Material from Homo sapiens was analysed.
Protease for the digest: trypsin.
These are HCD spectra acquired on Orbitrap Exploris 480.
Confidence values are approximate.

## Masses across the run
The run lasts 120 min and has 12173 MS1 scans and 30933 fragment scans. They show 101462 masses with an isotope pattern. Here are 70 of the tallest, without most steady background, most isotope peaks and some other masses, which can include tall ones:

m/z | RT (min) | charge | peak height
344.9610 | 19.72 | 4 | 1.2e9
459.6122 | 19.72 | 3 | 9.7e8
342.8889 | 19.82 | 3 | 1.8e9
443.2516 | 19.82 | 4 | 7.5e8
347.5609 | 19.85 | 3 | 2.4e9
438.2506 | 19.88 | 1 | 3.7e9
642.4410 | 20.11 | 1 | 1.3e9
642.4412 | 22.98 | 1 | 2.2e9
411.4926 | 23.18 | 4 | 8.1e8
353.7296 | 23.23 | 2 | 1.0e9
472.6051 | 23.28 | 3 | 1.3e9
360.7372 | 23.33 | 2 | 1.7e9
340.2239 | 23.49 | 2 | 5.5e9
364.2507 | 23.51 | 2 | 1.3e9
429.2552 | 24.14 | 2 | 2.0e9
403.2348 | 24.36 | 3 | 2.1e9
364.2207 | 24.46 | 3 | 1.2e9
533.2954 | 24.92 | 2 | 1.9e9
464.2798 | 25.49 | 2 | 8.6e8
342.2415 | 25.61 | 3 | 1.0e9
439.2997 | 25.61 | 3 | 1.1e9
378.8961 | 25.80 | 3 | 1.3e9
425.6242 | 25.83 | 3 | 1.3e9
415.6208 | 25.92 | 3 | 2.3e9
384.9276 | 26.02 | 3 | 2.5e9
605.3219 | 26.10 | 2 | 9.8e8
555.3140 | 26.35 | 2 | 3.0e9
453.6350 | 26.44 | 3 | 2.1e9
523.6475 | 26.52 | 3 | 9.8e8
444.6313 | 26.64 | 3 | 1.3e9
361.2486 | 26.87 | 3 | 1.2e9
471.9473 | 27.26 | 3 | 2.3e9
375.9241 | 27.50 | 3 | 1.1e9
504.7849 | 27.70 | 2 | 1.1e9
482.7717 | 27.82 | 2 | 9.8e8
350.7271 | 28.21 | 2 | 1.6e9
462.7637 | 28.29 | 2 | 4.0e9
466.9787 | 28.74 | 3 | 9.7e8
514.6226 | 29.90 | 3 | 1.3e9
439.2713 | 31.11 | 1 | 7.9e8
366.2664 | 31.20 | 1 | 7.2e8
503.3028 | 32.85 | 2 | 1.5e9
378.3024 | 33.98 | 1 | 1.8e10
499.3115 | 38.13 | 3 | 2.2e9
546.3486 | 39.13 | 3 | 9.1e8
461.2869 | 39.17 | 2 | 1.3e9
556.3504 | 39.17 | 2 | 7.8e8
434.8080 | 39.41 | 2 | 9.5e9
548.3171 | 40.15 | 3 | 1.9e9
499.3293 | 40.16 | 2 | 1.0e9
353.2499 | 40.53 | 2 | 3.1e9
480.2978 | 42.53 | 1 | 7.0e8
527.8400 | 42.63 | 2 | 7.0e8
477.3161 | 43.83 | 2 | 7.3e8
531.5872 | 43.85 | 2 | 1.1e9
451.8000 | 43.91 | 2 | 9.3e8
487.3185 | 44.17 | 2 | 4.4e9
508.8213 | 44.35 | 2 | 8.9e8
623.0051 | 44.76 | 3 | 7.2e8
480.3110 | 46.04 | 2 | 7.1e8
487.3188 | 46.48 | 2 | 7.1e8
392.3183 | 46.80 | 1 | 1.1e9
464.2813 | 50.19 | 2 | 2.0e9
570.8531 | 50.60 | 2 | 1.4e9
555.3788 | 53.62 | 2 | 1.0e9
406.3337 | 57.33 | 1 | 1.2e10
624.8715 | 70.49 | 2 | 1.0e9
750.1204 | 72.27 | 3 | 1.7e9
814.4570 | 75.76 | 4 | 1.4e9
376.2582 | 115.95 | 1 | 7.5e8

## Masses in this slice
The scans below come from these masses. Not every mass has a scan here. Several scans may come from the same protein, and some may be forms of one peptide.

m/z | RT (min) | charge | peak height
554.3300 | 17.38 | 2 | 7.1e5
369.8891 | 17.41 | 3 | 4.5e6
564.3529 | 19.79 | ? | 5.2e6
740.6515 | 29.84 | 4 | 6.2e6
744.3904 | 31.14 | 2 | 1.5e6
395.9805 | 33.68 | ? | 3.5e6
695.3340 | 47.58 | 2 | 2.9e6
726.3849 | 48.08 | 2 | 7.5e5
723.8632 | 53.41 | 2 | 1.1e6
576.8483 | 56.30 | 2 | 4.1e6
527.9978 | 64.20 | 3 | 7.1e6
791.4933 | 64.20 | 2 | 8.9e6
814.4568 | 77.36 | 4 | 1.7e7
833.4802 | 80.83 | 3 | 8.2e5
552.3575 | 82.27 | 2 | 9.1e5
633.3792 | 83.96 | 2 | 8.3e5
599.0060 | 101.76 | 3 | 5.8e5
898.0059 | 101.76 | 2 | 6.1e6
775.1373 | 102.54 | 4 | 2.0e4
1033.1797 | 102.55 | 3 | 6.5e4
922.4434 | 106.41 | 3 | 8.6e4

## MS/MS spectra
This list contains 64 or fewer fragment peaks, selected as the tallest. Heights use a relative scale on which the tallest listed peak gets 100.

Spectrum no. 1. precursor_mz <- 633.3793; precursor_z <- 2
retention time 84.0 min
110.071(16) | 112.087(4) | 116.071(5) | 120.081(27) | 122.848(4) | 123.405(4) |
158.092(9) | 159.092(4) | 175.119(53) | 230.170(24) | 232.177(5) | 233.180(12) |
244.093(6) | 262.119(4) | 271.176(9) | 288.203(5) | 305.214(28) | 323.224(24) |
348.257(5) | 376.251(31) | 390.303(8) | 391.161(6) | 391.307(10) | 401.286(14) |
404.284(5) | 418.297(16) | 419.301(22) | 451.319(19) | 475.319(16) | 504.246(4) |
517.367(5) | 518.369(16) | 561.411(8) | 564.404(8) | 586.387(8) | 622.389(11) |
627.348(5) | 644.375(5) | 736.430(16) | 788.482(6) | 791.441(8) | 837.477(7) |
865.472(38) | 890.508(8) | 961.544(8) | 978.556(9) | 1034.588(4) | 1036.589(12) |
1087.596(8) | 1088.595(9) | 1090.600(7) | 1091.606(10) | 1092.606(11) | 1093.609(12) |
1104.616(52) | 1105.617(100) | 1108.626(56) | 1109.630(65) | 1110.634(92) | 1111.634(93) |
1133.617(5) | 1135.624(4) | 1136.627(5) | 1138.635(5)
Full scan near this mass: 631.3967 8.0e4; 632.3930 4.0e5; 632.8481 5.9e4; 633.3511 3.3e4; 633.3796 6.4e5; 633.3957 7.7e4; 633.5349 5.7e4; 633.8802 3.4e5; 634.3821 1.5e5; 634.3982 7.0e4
Peptide candidates:
- (+304.21)-AVFNEILR, probability 99%
From: HCLS1-binding protein 3 (HS1BP3, Q53T59)
Ion assignments:
  175.119 y1
  288.203 y2
  401.286 y3
  644.375 y5
  791.441 y6
  890.508 y7
  376.251 b1
  475.319 b2
  622.389 b3
  736.430 b4
  865.472 b5
  978.556 b6
  158.092 y1-NH3
  271.176 y2-NH3
  627.348 y5-NH3
  348.257 a1
  837.477 a5
  391.161 int. FNE
  504.246 int. FNEI
  112.087 Imm-R-NH3
  120.081 Imm-F
  305.214 intact tag

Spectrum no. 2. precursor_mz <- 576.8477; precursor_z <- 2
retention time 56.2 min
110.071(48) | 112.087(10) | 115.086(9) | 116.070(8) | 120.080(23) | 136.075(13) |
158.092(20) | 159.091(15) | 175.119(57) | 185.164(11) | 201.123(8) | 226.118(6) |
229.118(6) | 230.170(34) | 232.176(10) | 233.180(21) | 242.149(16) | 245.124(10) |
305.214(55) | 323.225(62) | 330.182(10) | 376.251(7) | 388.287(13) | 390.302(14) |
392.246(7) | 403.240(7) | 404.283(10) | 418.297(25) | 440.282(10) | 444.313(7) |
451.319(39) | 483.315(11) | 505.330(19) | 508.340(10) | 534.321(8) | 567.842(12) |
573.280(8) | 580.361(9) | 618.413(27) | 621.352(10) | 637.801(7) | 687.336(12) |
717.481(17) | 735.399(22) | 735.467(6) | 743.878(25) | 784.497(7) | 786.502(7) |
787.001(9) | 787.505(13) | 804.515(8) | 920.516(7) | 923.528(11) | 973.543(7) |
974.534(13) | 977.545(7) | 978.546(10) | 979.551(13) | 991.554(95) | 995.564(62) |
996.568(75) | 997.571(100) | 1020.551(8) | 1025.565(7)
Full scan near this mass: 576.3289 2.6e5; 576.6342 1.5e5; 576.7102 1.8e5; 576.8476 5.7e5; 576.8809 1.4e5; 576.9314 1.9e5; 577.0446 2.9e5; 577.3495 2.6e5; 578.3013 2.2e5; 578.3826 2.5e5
Peptide candidates:
- (+304.21)-LSIVSSSR, probability 99%
From: Complement C1q subcomponent subunit A (C1QA, P02745)
Ion assignments:
  175.119 y1
  735.399 y7
  418.297 b1
  505.330 b2
  618.413 b3
  717.481 b4
  804.515 b5
  158.092 y1-NH3
  245.124 y2-NH3
  786.502 b5-H2O
  390.302 a1
  567.842 precursor-H2O++
  112.087 Imm-R-NH3
  305.214 intact tag

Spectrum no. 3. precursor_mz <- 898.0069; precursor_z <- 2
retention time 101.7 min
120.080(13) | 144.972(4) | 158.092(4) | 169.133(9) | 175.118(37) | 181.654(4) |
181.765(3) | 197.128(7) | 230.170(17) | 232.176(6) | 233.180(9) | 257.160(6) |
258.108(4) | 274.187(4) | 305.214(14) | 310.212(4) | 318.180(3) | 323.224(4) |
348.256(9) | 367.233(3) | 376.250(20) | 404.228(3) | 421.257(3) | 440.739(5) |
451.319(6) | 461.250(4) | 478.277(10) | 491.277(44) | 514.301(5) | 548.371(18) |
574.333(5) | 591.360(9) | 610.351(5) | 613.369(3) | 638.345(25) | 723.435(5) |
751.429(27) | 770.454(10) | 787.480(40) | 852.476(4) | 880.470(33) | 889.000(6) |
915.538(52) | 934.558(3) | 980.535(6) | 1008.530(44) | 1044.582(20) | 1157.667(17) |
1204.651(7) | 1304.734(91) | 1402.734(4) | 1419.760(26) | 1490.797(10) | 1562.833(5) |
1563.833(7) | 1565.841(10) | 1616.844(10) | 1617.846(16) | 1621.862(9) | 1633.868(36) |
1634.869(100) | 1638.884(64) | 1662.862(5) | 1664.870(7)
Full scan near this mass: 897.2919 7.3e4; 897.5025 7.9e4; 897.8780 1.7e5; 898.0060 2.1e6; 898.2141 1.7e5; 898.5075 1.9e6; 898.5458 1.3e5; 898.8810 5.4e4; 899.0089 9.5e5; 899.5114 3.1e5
Peptide candidates:
- (+304.21)-ADFLEQPVLGFVR, probability 99%
From: Band 3 anion transport protein (SLC4A1, P02730)
Ion assignments:
  175.118 y1
  274.187 y2
  421.257 y3
  478.277 y4
  591.360 y5
  787.480 y7
  915.538 y8
  1044.582 y9
  1157.667 y10
  1304.734 y11
  1419.760 y12
  376.250 b1
  491.277 b2
  638.345 b3
  751.429 b4
  880.470 b5
  1008.530 b6
  1204.651 b8
  158.092 y1-NH3
  257.160 y2-NH3
  404.228 y3-NH3
  461.250 y4-NH3
  574.333 y5-NH3
  770.454 y7-NH3
  1402.734 y12-NH3
  348.256 a1
  610.351 a3
  723.435 a4
  852.476 a5
  980.535 a6
  889.000 precursor-H2O++
  169.133 int. PV-CO
  197.128 int. PV
  258.108 int. EQ
  310.212 int. PVL
  318.180 int. LGF
  367.233 int. PVLG
  514.301 int. PVLGF
  613.369 int. PVLGFV
  120.080 Imm-F
  305.214 intact tag

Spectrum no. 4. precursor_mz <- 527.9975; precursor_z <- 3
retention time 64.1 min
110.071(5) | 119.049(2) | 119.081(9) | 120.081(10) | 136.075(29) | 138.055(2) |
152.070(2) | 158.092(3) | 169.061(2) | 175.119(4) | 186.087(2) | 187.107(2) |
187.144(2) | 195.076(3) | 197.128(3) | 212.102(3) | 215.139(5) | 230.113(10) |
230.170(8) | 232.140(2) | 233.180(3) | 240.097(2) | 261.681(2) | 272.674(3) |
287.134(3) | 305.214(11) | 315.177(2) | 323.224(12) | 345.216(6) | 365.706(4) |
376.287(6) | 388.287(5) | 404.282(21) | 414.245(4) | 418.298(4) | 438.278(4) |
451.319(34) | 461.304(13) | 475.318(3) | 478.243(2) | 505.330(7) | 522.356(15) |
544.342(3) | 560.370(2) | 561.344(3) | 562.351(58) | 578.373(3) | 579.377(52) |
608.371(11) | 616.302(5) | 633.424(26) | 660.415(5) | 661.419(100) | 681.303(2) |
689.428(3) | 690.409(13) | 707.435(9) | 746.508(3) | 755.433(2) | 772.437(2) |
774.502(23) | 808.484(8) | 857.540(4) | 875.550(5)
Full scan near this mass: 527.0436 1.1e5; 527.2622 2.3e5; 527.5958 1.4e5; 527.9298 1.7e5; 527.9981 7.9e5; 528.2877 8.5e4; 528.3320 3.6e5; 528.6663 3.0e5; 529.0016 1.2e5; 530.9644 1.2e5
Peptide candidates:
- (+304.21)-VTGVITQGAK(+304.21), probability 99%
From: EGF-like repeat and discoidin I-like domain-containing protein 3 (EDIL3, O43854)
Ion assignments:
  451.319 y1
  522.356 y2
  261.681 y2++
  579.377 y3
  707.435 y4
  808.484 y5
  404.282 b1
  505.330 b2
  562.351 b3
  661.419 b4
  774.502 b5
  875.550 b6
  689.428 y4-H2O
  690.409 y4-NH3
  544.342 b3-H2O
  857.540 b6-H2O
  376.287 a1
  633.424 a4
  746.508 a5
  158.092 int. QG-CO
  186.087 int. QG
  187.144 int. IT-CO
  197.128 int. IT-H2O
  212.102 int. TQ-H2O
  215.139 int. IT
  230.113 int. TQ
  287.134 int. TQG
  305.214 intact tag

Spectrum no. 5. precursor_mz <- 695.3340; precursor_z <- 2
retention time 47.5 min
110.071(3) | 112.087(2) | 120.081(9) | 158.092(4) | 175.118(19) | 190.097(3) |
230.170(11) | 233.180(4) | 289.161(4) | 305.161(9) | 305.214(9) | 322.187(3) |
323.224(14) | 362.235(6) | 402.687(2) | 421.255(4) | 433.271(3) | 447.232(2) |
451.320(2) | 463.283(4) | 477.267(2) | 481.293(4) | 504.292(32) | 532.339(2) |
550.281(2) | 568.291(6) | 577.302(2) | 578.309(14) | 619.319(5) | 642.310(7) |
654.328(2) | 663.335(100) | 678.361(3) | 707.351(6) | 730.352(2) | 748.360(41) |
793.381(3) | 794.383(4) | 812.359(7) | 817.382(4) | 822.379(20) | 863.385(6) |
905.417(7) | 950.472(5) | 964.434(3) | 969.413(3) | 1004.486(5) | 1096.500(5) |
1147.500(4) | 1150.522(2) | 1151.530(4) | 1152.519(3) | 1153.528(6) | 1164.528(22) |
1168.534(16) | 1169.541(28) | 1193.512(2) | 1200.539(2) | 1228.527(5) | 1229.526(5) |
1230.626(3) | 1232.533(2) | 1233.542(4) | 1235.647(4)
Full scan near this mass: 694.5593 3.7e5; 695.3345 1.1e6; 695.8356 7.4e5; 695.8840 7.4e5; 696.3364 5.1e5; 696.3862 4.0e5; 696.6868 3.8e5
Peptide candidates:
- (+304.21)-GTN(+0.98)EDM(+15.99)VFR, probability 99%
From: EGF-like repeat and discoidin I-like domain-containing protein 3 (EDIL3, O43854)
Ion assignments:
  175.118 y1
  322.187 y2
  421.255 y3
  568.291 y4
  812.359 y6
  362.235 b1
  463.283 b2
  578.309 b3
  707.351 b4
  822.379 b5
  969.413 b6
  158.092 y1-NH3
  305.161 y2-NH3
  504.292 y4-CH4SO
  550.281 y4-H2O
  619.319 y5-CH4SO
  748.360 y6-CH4SO
  863.385 y7-CH4SO
  964.434 y8-CH4SO
  905.417 b6-CH4SO
  1004.486 b7-CH4SO
  794.383 a5
  663.335 precursor-CH4SO++
  112.087 Imm-R-NH3
  120.081 Imm-F
  305.214 intact tag

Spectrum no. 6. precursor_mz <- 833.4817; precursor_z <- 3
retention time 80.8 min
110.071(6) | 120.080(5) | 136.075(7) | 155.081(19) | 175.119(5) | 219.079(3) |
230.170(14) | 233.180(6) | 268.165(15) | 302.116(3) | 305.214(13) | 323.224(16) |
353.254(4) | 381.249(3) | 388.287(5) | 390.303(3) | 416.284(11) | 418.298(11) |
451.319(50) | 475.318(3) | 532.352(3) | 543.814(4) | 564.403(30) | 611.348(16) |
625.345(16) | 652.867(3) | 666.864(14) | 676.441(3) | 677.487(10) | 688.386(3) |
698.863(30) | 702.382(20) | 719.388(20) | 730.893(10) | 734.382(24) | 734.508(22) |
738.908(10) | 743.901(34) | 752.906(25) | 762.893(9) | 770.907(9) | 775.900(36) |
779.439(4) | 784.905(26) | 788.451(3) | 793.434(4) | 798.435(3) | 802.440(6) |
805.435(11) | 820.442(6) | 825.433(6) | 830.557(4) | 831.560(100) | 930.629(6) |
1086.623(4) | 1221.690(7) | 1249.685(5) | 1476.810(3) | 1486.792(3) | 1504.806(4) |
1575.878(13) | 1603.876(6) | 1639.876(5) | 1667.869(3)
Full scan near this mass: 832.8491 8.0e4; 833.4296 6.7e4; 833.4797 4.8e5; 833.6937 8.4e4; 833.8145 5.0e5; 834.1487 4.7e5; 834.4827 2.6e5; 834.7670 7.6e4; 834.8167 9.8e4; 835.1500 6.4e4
Peptide candidates:
- (+304.21)-ARPGEITGYM(+15.99)ATVPGLLK(+304.21), probability 99%
From: Myeloid-associated differentiation marker (MYADM, Q96S97)
Ion assignments:
  451.319 y1
  564.403 y2
  677.487 y3
  734.508 y4
  831.560 y5
  416.284 y5++
  930.629 y6
  532.352 b2
  1086.623 b8
  543.814 b8++
  1249.685 b9
  625.345 b9++
  698.863 b10++
  734.382 b11++
  784.905 b12++
  1667.869 b13
  798.435 b5-NH3
  1504.806 b12-CH4SO
  775.900 b12-H2O++
  1603.876 b13-CH4SO
  825.433 b13-H2O++
  1221.690 a9
  1639.876 a13
  155.081 int. PG
  219.079 int. M(+15.99)A
  268.165 int. PGL
  381.249 int. PGLL
  136.075 Imm-Y
  305.214 intact tag

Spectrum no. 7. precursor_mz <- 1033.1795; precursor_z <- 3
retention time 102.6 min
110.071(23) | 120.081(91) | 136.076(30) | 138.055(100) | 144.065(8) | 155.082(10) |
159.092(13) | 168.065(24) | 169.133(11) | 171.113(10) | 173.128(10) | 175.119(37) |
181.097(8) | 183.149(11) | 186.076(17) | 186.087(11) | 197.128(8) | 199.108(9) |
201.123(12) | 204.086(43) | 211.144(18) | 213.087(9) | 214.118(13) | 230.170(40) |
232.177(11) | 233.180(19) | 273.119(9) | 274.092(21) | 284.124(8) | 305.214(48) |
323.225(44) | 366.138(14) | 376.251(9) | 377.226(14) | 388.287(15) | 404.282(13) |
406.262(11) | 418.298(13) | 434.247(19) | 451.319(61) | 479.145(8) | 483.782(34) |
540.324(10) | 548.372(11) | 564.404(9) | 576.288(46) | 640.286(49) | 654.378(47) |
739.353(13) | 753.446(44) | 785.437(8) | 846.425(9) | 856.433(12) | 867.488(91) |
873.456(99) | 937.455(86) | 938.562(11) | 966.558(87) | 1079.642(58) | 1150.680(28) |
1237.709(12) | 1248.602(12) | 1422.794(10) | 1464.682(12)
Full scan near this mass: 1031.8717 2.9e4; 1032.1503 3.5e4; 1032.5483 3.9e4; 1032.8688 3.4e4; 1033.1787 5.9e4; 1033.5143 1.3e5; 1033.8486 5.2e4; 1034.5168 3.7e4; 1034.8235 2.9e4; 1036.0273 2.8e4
Peptide candidates:
- (+304.21)-TTFVNVIASGQFSEDM(+15.99)IPTVGFNM(+15.99)R, probability 99%
From: ADP-ribosylation factor-like protein 8B (ARL8B, Q9NVJ2)
Ion assignments:
  175.119 y1
  640.286 y5
  739.353 y6
  937.455 y8
  406.262 b1
  654.378 b3
  753.446 b4
  867.488 b5
  966.558 b6
  1079.642 b7
  1150.680 b8
  1237.709 b9
  1422.794 b11
  576.288 y5-CH4SO
  873.456 y8-CH4SO
  1248.602 y11-CH4SO
  1464.682 y13-CH4SO
  938.562 a6
  273.119 int. SGQ
  479.145 int. SEDM(+15.99)
  120.081 Imm-F
  305.214 intact tag

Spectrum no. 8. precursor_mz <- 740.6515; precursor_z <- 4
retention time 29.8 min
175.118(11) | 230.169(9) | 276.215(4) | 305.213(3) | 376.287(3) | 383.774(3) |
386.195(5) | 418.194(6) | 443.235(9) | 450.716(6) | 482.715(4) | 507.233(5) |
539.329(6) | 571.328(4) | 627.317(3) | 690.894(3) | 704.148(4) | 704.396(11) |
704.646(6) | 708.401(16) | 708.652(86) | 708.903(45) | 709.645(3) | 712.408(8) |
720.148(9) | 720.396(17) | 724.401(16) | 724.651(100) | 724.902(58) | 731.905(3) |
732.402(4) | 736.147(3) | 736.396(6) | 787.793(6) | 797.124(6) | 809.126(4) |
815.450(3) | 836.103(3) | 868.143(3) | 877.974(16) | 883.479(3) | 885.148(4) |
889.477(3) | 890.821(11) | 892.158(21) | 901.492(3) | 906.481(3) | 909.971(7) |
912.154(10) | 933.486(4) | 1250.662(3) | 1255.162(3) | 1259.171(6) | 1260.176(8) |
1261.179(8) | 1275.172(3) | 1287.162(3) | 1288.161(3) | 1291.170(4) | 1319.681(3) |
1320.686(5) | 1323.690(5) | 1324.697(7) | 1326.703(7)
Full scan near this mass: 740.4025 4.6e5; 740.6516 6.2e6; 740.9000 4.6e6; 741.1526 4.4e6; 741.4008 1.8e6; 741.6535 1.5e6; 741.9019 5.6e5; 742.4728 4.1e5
Peptide candidates:
- (+304.21)-M(+15.99)K(+304.21)QEPVK(+304.21)PEEGRDM(+15.99)ANR, probability 65%
- something else, probability 35%
From: Transforming protein RhoA (RHOA, P61586), if the peptide is right
Ion assignments:
  175.118 y1
  507.233 y4
  418.194 y7++
  482.715 y8++
  909.971 y13++
  571.328 b4++
  443.235 y4-CH4SO
  386.195 y7-CH4SO++
  450.716 y8-CH4SO++
  877.974 y13-CH4SO++
  724.651 precursor-CH4SO++++
  736.147 precursor-H2O++++
  736.396 precursor-NH3++++
  305.213 intact tag
  724.902 precursor-CH4SO++++ M+1

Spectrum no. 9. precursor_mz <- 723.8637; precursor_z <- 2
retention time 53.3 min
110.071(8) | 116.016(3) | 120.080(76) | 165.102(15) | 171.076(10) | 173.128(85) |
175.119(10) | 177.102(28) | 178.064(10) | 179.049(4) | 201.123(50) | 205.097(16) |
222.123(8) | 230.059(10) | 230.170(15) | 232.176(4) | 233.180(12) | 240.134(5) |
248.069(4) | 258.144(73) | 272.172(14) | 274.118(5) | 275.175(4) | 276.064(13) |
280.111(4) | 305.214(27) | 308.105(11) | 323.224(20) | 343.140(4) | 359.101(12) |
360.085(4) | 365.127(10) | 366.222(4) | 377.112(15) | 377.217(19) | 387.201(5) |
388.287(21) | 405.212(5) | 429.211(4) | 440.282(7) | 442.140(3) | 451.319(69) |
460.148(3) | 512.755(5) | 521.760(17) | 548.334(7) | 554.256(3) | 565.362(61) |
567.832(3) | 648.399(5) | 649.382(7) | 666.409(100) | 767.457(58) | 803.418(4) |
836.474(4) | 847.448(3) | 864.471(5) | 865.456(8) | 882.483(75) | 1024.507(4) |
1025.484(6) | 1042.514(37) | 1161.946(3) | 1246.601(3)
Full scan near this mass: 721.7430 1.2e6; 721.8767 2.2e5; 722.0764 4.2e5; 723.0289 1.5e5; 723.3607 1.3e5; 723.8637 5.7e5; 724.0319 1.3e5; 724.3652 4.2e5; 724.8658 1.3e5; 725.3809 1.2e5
Peptide candidates:
- SLGFC(+57.02)DTTNK(+304.21), probability 99%
From: Complement C1q subcomponent subunit A (C1QA, P02745)
Ion assignments:
  451.319 y1
  565.362 y2
  666.409 y3
  767.457 y4
  882.483 y5
  1042.514 y6
  521.760 y6++
  1246.601 y8
  201.123 b2
  258.144 b3
  405.212 b4
  548.334 y2-NH3
  648.399 y3-H2O
  649.382 y3-NH3
  864.471 y5-H2O
  865.456 y5-NH3
  1024.507 y6-H2O
  1025.484 y6-NH3
  512.755 y6-H2O++
  240.134 b3-H2O
  387.201 b4-H2O
  173.128 a2
  377.217 a4
  177.102 int. GF-CO
  205.097 int. GF
  248.069 int. C(+57.02)D-CO
  276.064 int. C(+57.02)D
  280.111 int. FC(+57.02)-CO
  308.105 int. FC(+57.02)
  359.101 int. C(+57.02)DT-H2O
  365.127 int. GFC(+57.02)
  377.112 int. C(+57.02)DT
  120.080 Imm-F
  305.214 intact tag

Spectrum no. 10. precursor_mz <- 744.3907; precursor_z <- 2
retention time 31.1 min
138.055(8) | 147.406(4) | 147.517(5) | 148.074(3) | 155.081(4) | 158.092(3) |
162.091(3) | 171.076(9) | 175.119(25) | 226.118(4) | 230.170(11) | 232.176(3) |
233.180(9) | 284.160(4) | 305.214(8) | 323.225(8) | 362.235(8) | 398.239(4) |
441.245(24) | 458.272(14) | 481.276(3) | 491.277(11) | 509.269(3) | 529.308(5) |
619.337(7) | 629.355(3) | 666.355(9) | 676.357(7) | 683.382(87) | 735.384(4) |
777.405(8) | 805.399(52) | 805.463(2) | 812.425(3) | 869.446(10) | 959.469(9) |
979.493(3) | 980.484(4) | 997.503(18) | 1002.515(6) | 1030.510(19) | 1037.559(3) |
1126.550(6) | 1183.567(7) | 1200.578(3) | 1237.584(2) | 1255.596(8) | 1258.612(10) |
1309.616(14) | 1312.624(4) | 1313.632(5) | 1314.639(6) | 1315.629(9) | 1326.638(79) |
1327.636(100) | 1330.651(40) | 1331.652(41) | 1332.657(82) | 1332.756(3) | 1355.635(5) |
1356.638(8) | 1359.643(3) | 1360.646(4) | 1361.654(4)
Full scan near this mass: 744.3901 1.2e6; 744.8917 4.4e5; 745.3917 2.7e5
Peptide candidates:
- (+304.21)-GEQGEPGAP(+15.99)GIR, probability 75%
- something else, probability 25%
From: Complement C1q subcomponent subunit A (C1QA, P02745), if the peptide is right
Ion assignments:
  175.119 y1
  458.272 y4
  529.308 y5
  683.382 y7
  812.425 y8
  869.446 y9
  997.503 y10
  1126.550 y11
  362.235 b1
  491.277 b2
  619.337 b3
  676.357 b4
  805.399 b5
  959.469 b7
  1030.510 b8
  1200.578 b10
  158.092 y1-NH3
  441.245 y4-NH3
  666.355 y7-NH3
  979.493 y10-H2O
  980.484 y10-NH3
  777.405 a5
  1002.515 a8
  735.384 precursor-H2O++
  226.118 int. PGA
  284.160 int. P(+15.99)GI
  509.269 int. PGAP(+15.99)GI
  305.214 intact tag

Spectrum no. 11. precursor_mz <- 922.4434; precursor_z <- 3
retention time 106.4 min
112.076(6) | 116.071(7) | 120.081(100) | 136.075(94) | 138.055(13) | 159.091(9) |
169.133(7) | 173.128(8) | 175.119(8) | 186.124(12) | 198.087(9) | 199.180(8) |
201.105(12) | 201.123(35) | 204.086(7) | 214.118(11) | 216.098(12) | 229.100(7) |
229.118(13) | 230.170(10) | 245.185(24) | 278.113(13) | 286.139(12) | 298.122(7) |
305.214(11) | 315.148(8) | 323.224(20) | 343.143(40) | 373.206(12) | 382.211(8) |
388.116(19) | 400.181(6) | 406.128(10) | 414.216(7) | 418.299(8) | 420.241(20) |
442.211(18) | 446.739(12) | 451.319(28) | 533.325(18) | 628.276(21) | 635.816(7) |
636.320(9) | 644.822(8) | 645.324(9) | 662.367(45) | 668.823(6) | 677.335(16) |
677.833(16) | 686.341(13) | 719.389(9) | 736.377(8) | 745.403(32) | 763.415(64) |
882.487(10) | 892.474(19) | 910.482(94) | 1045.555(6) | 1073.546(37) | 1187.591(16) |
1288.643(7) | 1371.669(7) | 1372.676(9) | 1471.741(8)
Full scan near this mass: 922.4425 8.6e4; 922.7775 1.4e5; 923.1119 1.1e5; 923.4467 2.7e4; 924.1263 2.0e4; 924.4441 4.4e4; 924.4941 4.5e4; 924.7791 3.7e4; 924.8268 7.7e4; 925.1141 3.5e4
Peptide candidates:
- (+304.21)-DIETFYNTTVEEM(+15.99)PMNVADLI, probability 55%
- (+304.21)-DIETFYNTTVEEMPM(+15.99)NVADLI, probability 35%
Positional isomers that this scan does not fully resolve.
From: Eukaryotic initiation factor 4A-II (EIF4A2, Q14240)
Ion assignments (top candidate):
  245.185 y2
  420.241 b1
  533.325 b2
  662.367 b3
  763.415 b4
  910.482 b5
  1073.546 b6
  1187.591 b7
  1288.643 b8
  745.403 b4-H2O
  892.474 b5-H2O
  1371.669 b9-H2O
  882.487 a5
  1045.555 a6
  173.128 int. TV-CO
  186.124 int. NV-CO
  198.087 int. NT-H2O
  201.105 int. PM-CO
  201.123 int. TV
  214.118 int. NV
  216.098 int. NT
  229.100 int. PM
  229.118 int. VE
  278.113 int. YN
  286.139 int. VAD
  343.143 int. PMN
  388.116 int. EEM(+15.99)-H2O
  400.181 int. NVAD
  406.128 int. EEM(+15.99)
  442.211 int. PMNV
  628.276 int. PMNVAD
  120.081 Imm-F
  136.075 Imm-Y
  305.214 intact tag
  1372.676 b9-H2O M+1

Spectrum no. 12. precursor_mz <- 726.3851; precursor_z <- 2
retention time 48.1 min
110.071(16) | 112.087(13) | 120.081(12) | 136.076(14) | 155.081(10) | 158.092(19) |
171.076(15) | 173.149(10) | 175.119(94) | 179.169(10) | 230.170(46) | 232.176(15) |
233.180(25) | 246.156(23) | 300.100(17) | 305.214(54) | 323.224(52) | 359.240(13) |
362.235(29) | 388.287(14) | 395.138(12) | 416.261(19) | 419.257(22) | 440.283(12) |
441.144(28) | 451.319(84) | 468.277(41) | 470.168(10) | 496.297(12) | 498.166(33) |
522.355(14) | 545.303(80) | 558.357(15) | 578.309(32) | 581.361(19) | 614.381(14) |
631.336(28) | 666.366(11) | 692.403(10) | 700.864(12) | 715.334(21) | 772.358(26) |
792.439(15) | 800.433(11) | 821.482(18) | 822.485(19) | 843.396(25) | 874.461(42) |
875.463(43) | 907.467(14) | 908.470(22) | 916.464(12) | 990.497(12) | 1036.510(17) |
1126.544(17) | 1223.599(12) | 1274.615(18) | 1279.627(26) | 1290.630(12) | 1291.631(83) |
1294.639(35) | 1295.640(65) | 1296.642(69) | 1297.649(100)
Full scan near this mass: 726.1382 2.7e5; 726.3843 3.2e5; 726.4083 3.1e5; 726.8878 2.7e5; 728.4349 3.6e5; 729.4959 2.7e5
Peptide candidates:
- (+304.21)-GTDLTDEQIR, probability 99%
From: RNA-binding protein 12B (RBM12B, Q8IXT5)
Ion assignments:
  175.119 y1
  416.261 y3
  545.303 y4
  874.461 y7
  362.235 b1
  578.309 b3
  792.439 b5
  907.467 b6
  1036.510 b7
  158.092 y1-NH3
  112.087 Imm-R-NH3
  305.214 intact tag
  875.463 y7 M+1

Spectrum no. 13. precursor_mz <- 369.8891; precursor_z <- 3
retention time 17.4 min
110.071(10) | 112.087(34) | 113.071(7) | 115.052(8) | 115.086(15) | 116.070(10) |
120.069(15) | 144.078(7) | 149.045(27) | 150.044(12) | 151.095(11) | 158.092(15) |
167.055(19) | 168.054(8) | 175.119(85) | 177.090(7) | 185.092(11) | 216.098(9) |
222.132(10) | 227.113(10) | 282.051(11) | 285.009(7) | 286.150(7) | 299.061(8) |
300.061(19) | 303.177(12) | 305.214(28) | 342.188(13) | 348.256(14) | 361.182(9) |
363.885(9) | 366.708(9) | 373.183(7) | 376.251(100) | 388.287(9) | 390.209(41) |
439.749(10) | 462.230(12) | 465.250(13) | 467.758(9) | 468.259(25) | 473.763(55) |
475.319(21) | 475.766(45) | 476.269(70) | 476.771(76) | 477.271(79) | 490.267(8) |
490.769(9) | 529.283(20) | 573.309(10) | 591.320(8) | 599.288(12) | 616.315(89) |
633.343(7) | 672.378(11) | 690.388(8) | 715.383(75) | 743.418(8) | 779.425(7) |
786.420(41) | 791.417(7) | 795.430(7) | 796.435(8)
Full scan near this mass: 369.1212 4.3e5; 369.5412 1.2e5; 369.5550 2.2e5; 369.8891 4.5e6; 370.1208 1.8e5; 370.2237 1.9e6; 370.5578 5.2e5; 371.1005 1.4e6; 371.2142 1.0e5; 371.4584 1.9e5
Peptide candidates:
- (+304.21)-AVSRSQR, probability 99%
From: Histone H2A.Z (H2AZ1, P0C0S5) (or a close relative)
Ion assignments:
  175.119 y1
  303.177 y2
  390.209 y3
  633.343 y5
  366.708 y6++
  376.251 b1
  475.319 b2
  158.092 y1-NH3
  286.150 y2-NH3
  373.183 y3-NH3
  529.283 y4-NH3
  616.315 y5-NH3
  715.383 y6-NH3
  348.256 a1
  363.885 precursor-H2O+++
  112.087 Imm-R-NH3
  305.214 intact tag

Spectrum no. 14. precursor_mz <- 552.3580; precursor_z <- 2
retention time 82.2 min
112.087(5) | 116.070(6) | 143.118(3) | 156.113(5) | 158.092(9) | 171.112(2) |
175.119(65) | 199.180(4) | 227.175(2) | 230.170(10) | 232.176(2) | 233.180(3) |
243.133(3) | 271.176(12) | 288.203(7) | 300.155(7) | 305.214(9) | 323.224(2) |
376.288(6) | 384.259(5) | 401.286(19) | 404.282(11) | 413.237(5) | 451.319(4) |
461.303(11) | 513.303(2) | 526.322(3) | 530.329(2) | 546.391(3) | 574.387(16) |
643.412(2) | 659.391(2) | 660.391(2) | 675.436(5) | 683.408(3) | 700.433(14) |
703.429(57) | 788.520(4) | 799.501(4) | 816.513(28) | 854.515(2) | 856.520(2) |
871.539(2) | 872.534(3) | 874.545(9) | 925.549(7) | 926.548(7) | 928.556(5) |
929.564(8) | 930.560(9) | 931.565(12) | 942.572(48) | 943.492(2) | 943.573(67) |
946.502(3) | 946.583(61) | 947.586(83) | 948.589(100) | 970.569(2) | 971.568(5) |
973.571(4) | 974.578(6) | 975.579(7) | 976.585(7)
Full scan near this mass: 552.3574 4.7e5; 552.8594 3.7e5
Peptide candidates:
- (+304.21)-VGLELLR, probability 99%
From: Stabilin-1 (STAB1, Q9NY15)
Ion assignments:
  175.119 y1
  288.203 y2
  401.286 y3
  530.329 y4
  643.412 y5
  700.433 y6
  404.282 b1
  461.303 b2
  574.387 b3
  703.429 b4
  816.513 b5
  158.092 y1-NH3
  271.176 y2-NH3
  384.259 y3-NH3
  513.303 y4-NH3
  683.408 y6-NH3
  376.288 a1
  546.391 a3
  675.436 a4
  788.520 a5
  300.155 int. GLE
  413.237 int. GLEL
  112.087 Imm-R-NH3
  305.214 intact tag

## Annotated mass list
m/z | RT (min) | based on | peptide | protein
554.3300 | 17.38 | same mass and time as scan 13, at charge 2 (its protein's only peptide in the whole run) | (+304.21)-AVSRSQR | H2AZ1 (or a close relative) (rests on one peptide)
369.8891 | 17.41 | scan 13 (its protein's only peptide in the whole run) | (+304.21)-AVSRSQR | H2AZ1 (or a close relative) (rests on one peptide)
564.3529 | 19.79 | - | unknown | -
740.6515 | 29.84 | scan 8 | (+304.21)-M(+15.99)K(+304.21)QEPVK(+304.21)PEEGRDM(+15.99)ANR (uncertain) | RHOA, if the peptide is right
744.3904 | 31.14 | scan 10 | (+304.21)-GEQGEPGAP(+15.99)GIR (uncertain) | C1QA, if the peptide is right
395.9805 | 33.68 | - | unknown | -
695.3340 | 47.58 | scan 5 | (+304.21)-GTN(+0.98)EDM(+15.99)VFR | EDIL3
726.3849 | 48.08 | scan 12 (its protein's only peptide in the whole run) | (+304.21)-GTDLTDEQIR | RBM12B (rests on one peptide)
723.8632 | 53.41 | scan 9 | SLGFC(+57.02)DTTNK(+304.21) | C1QA
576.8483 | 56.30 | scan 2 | (+304.21)-LSIVSSSR | C1QA
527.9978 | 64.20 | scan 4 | (+304.21)-VTGVITQGAK(+304.21) | EDIL3
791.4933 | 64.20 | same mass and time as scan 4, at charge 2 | (+304.21)-VTGVITQGAK(+304.21) | EDIL3
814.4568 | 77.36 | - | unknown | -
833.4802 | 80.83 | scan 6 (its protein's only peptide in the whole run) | (+304.21)-ARPGEITGYM(+15.99)ATVPGLLK(+304.21) | MYADM (rests on one peptide)
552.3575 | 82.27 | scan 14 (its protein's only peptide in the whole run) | (+304.21)-VGLELLR | STAB1 (rests on one peptide)
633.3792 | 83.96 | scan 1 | (+304.21)-AVFNEILR | HS1BP3
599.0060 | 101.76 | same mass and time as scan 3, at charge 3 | (+304.21)-ADFLEQPVLGFVR | SLC4A1
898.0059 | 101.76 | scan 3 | (+304.21)-ADFLEQPVLGFVR | SLC4A1
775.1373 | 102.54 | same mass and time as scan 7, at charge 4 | (+304.21)-TTFVNVIASGQFSEDM(+15.99)IPTVGFNM(+15.99)R | ARL8B
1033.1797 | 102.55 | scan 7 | (+304.21)-TTFVNVIASGQFSEDM(+15.99)IPTVGFNM(+15.99)R | ARL8B
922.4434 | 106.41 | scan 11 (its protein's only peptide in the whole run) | (+304.21)-DIETFYNTTVEEM(+15.99)PMNVADLI (site uncertain) | EIF4A2 (rests on one peptide)

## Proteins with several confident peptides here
- Scans 2 and 9: 2 peptides of Complement C1q subcomponent subunit A (C1QA, P02745). These scans cover residues 173-180 and 186-195 of its 245 residues. Scan 10 may belong here too.
- Scans 4 and 5: 2 peptides of EGF-like repeat and discoidin I-like domain-containing protein 3 (EDIL3, O43854). These scans cover residues 226-235 and 264-272 of its 480 residues.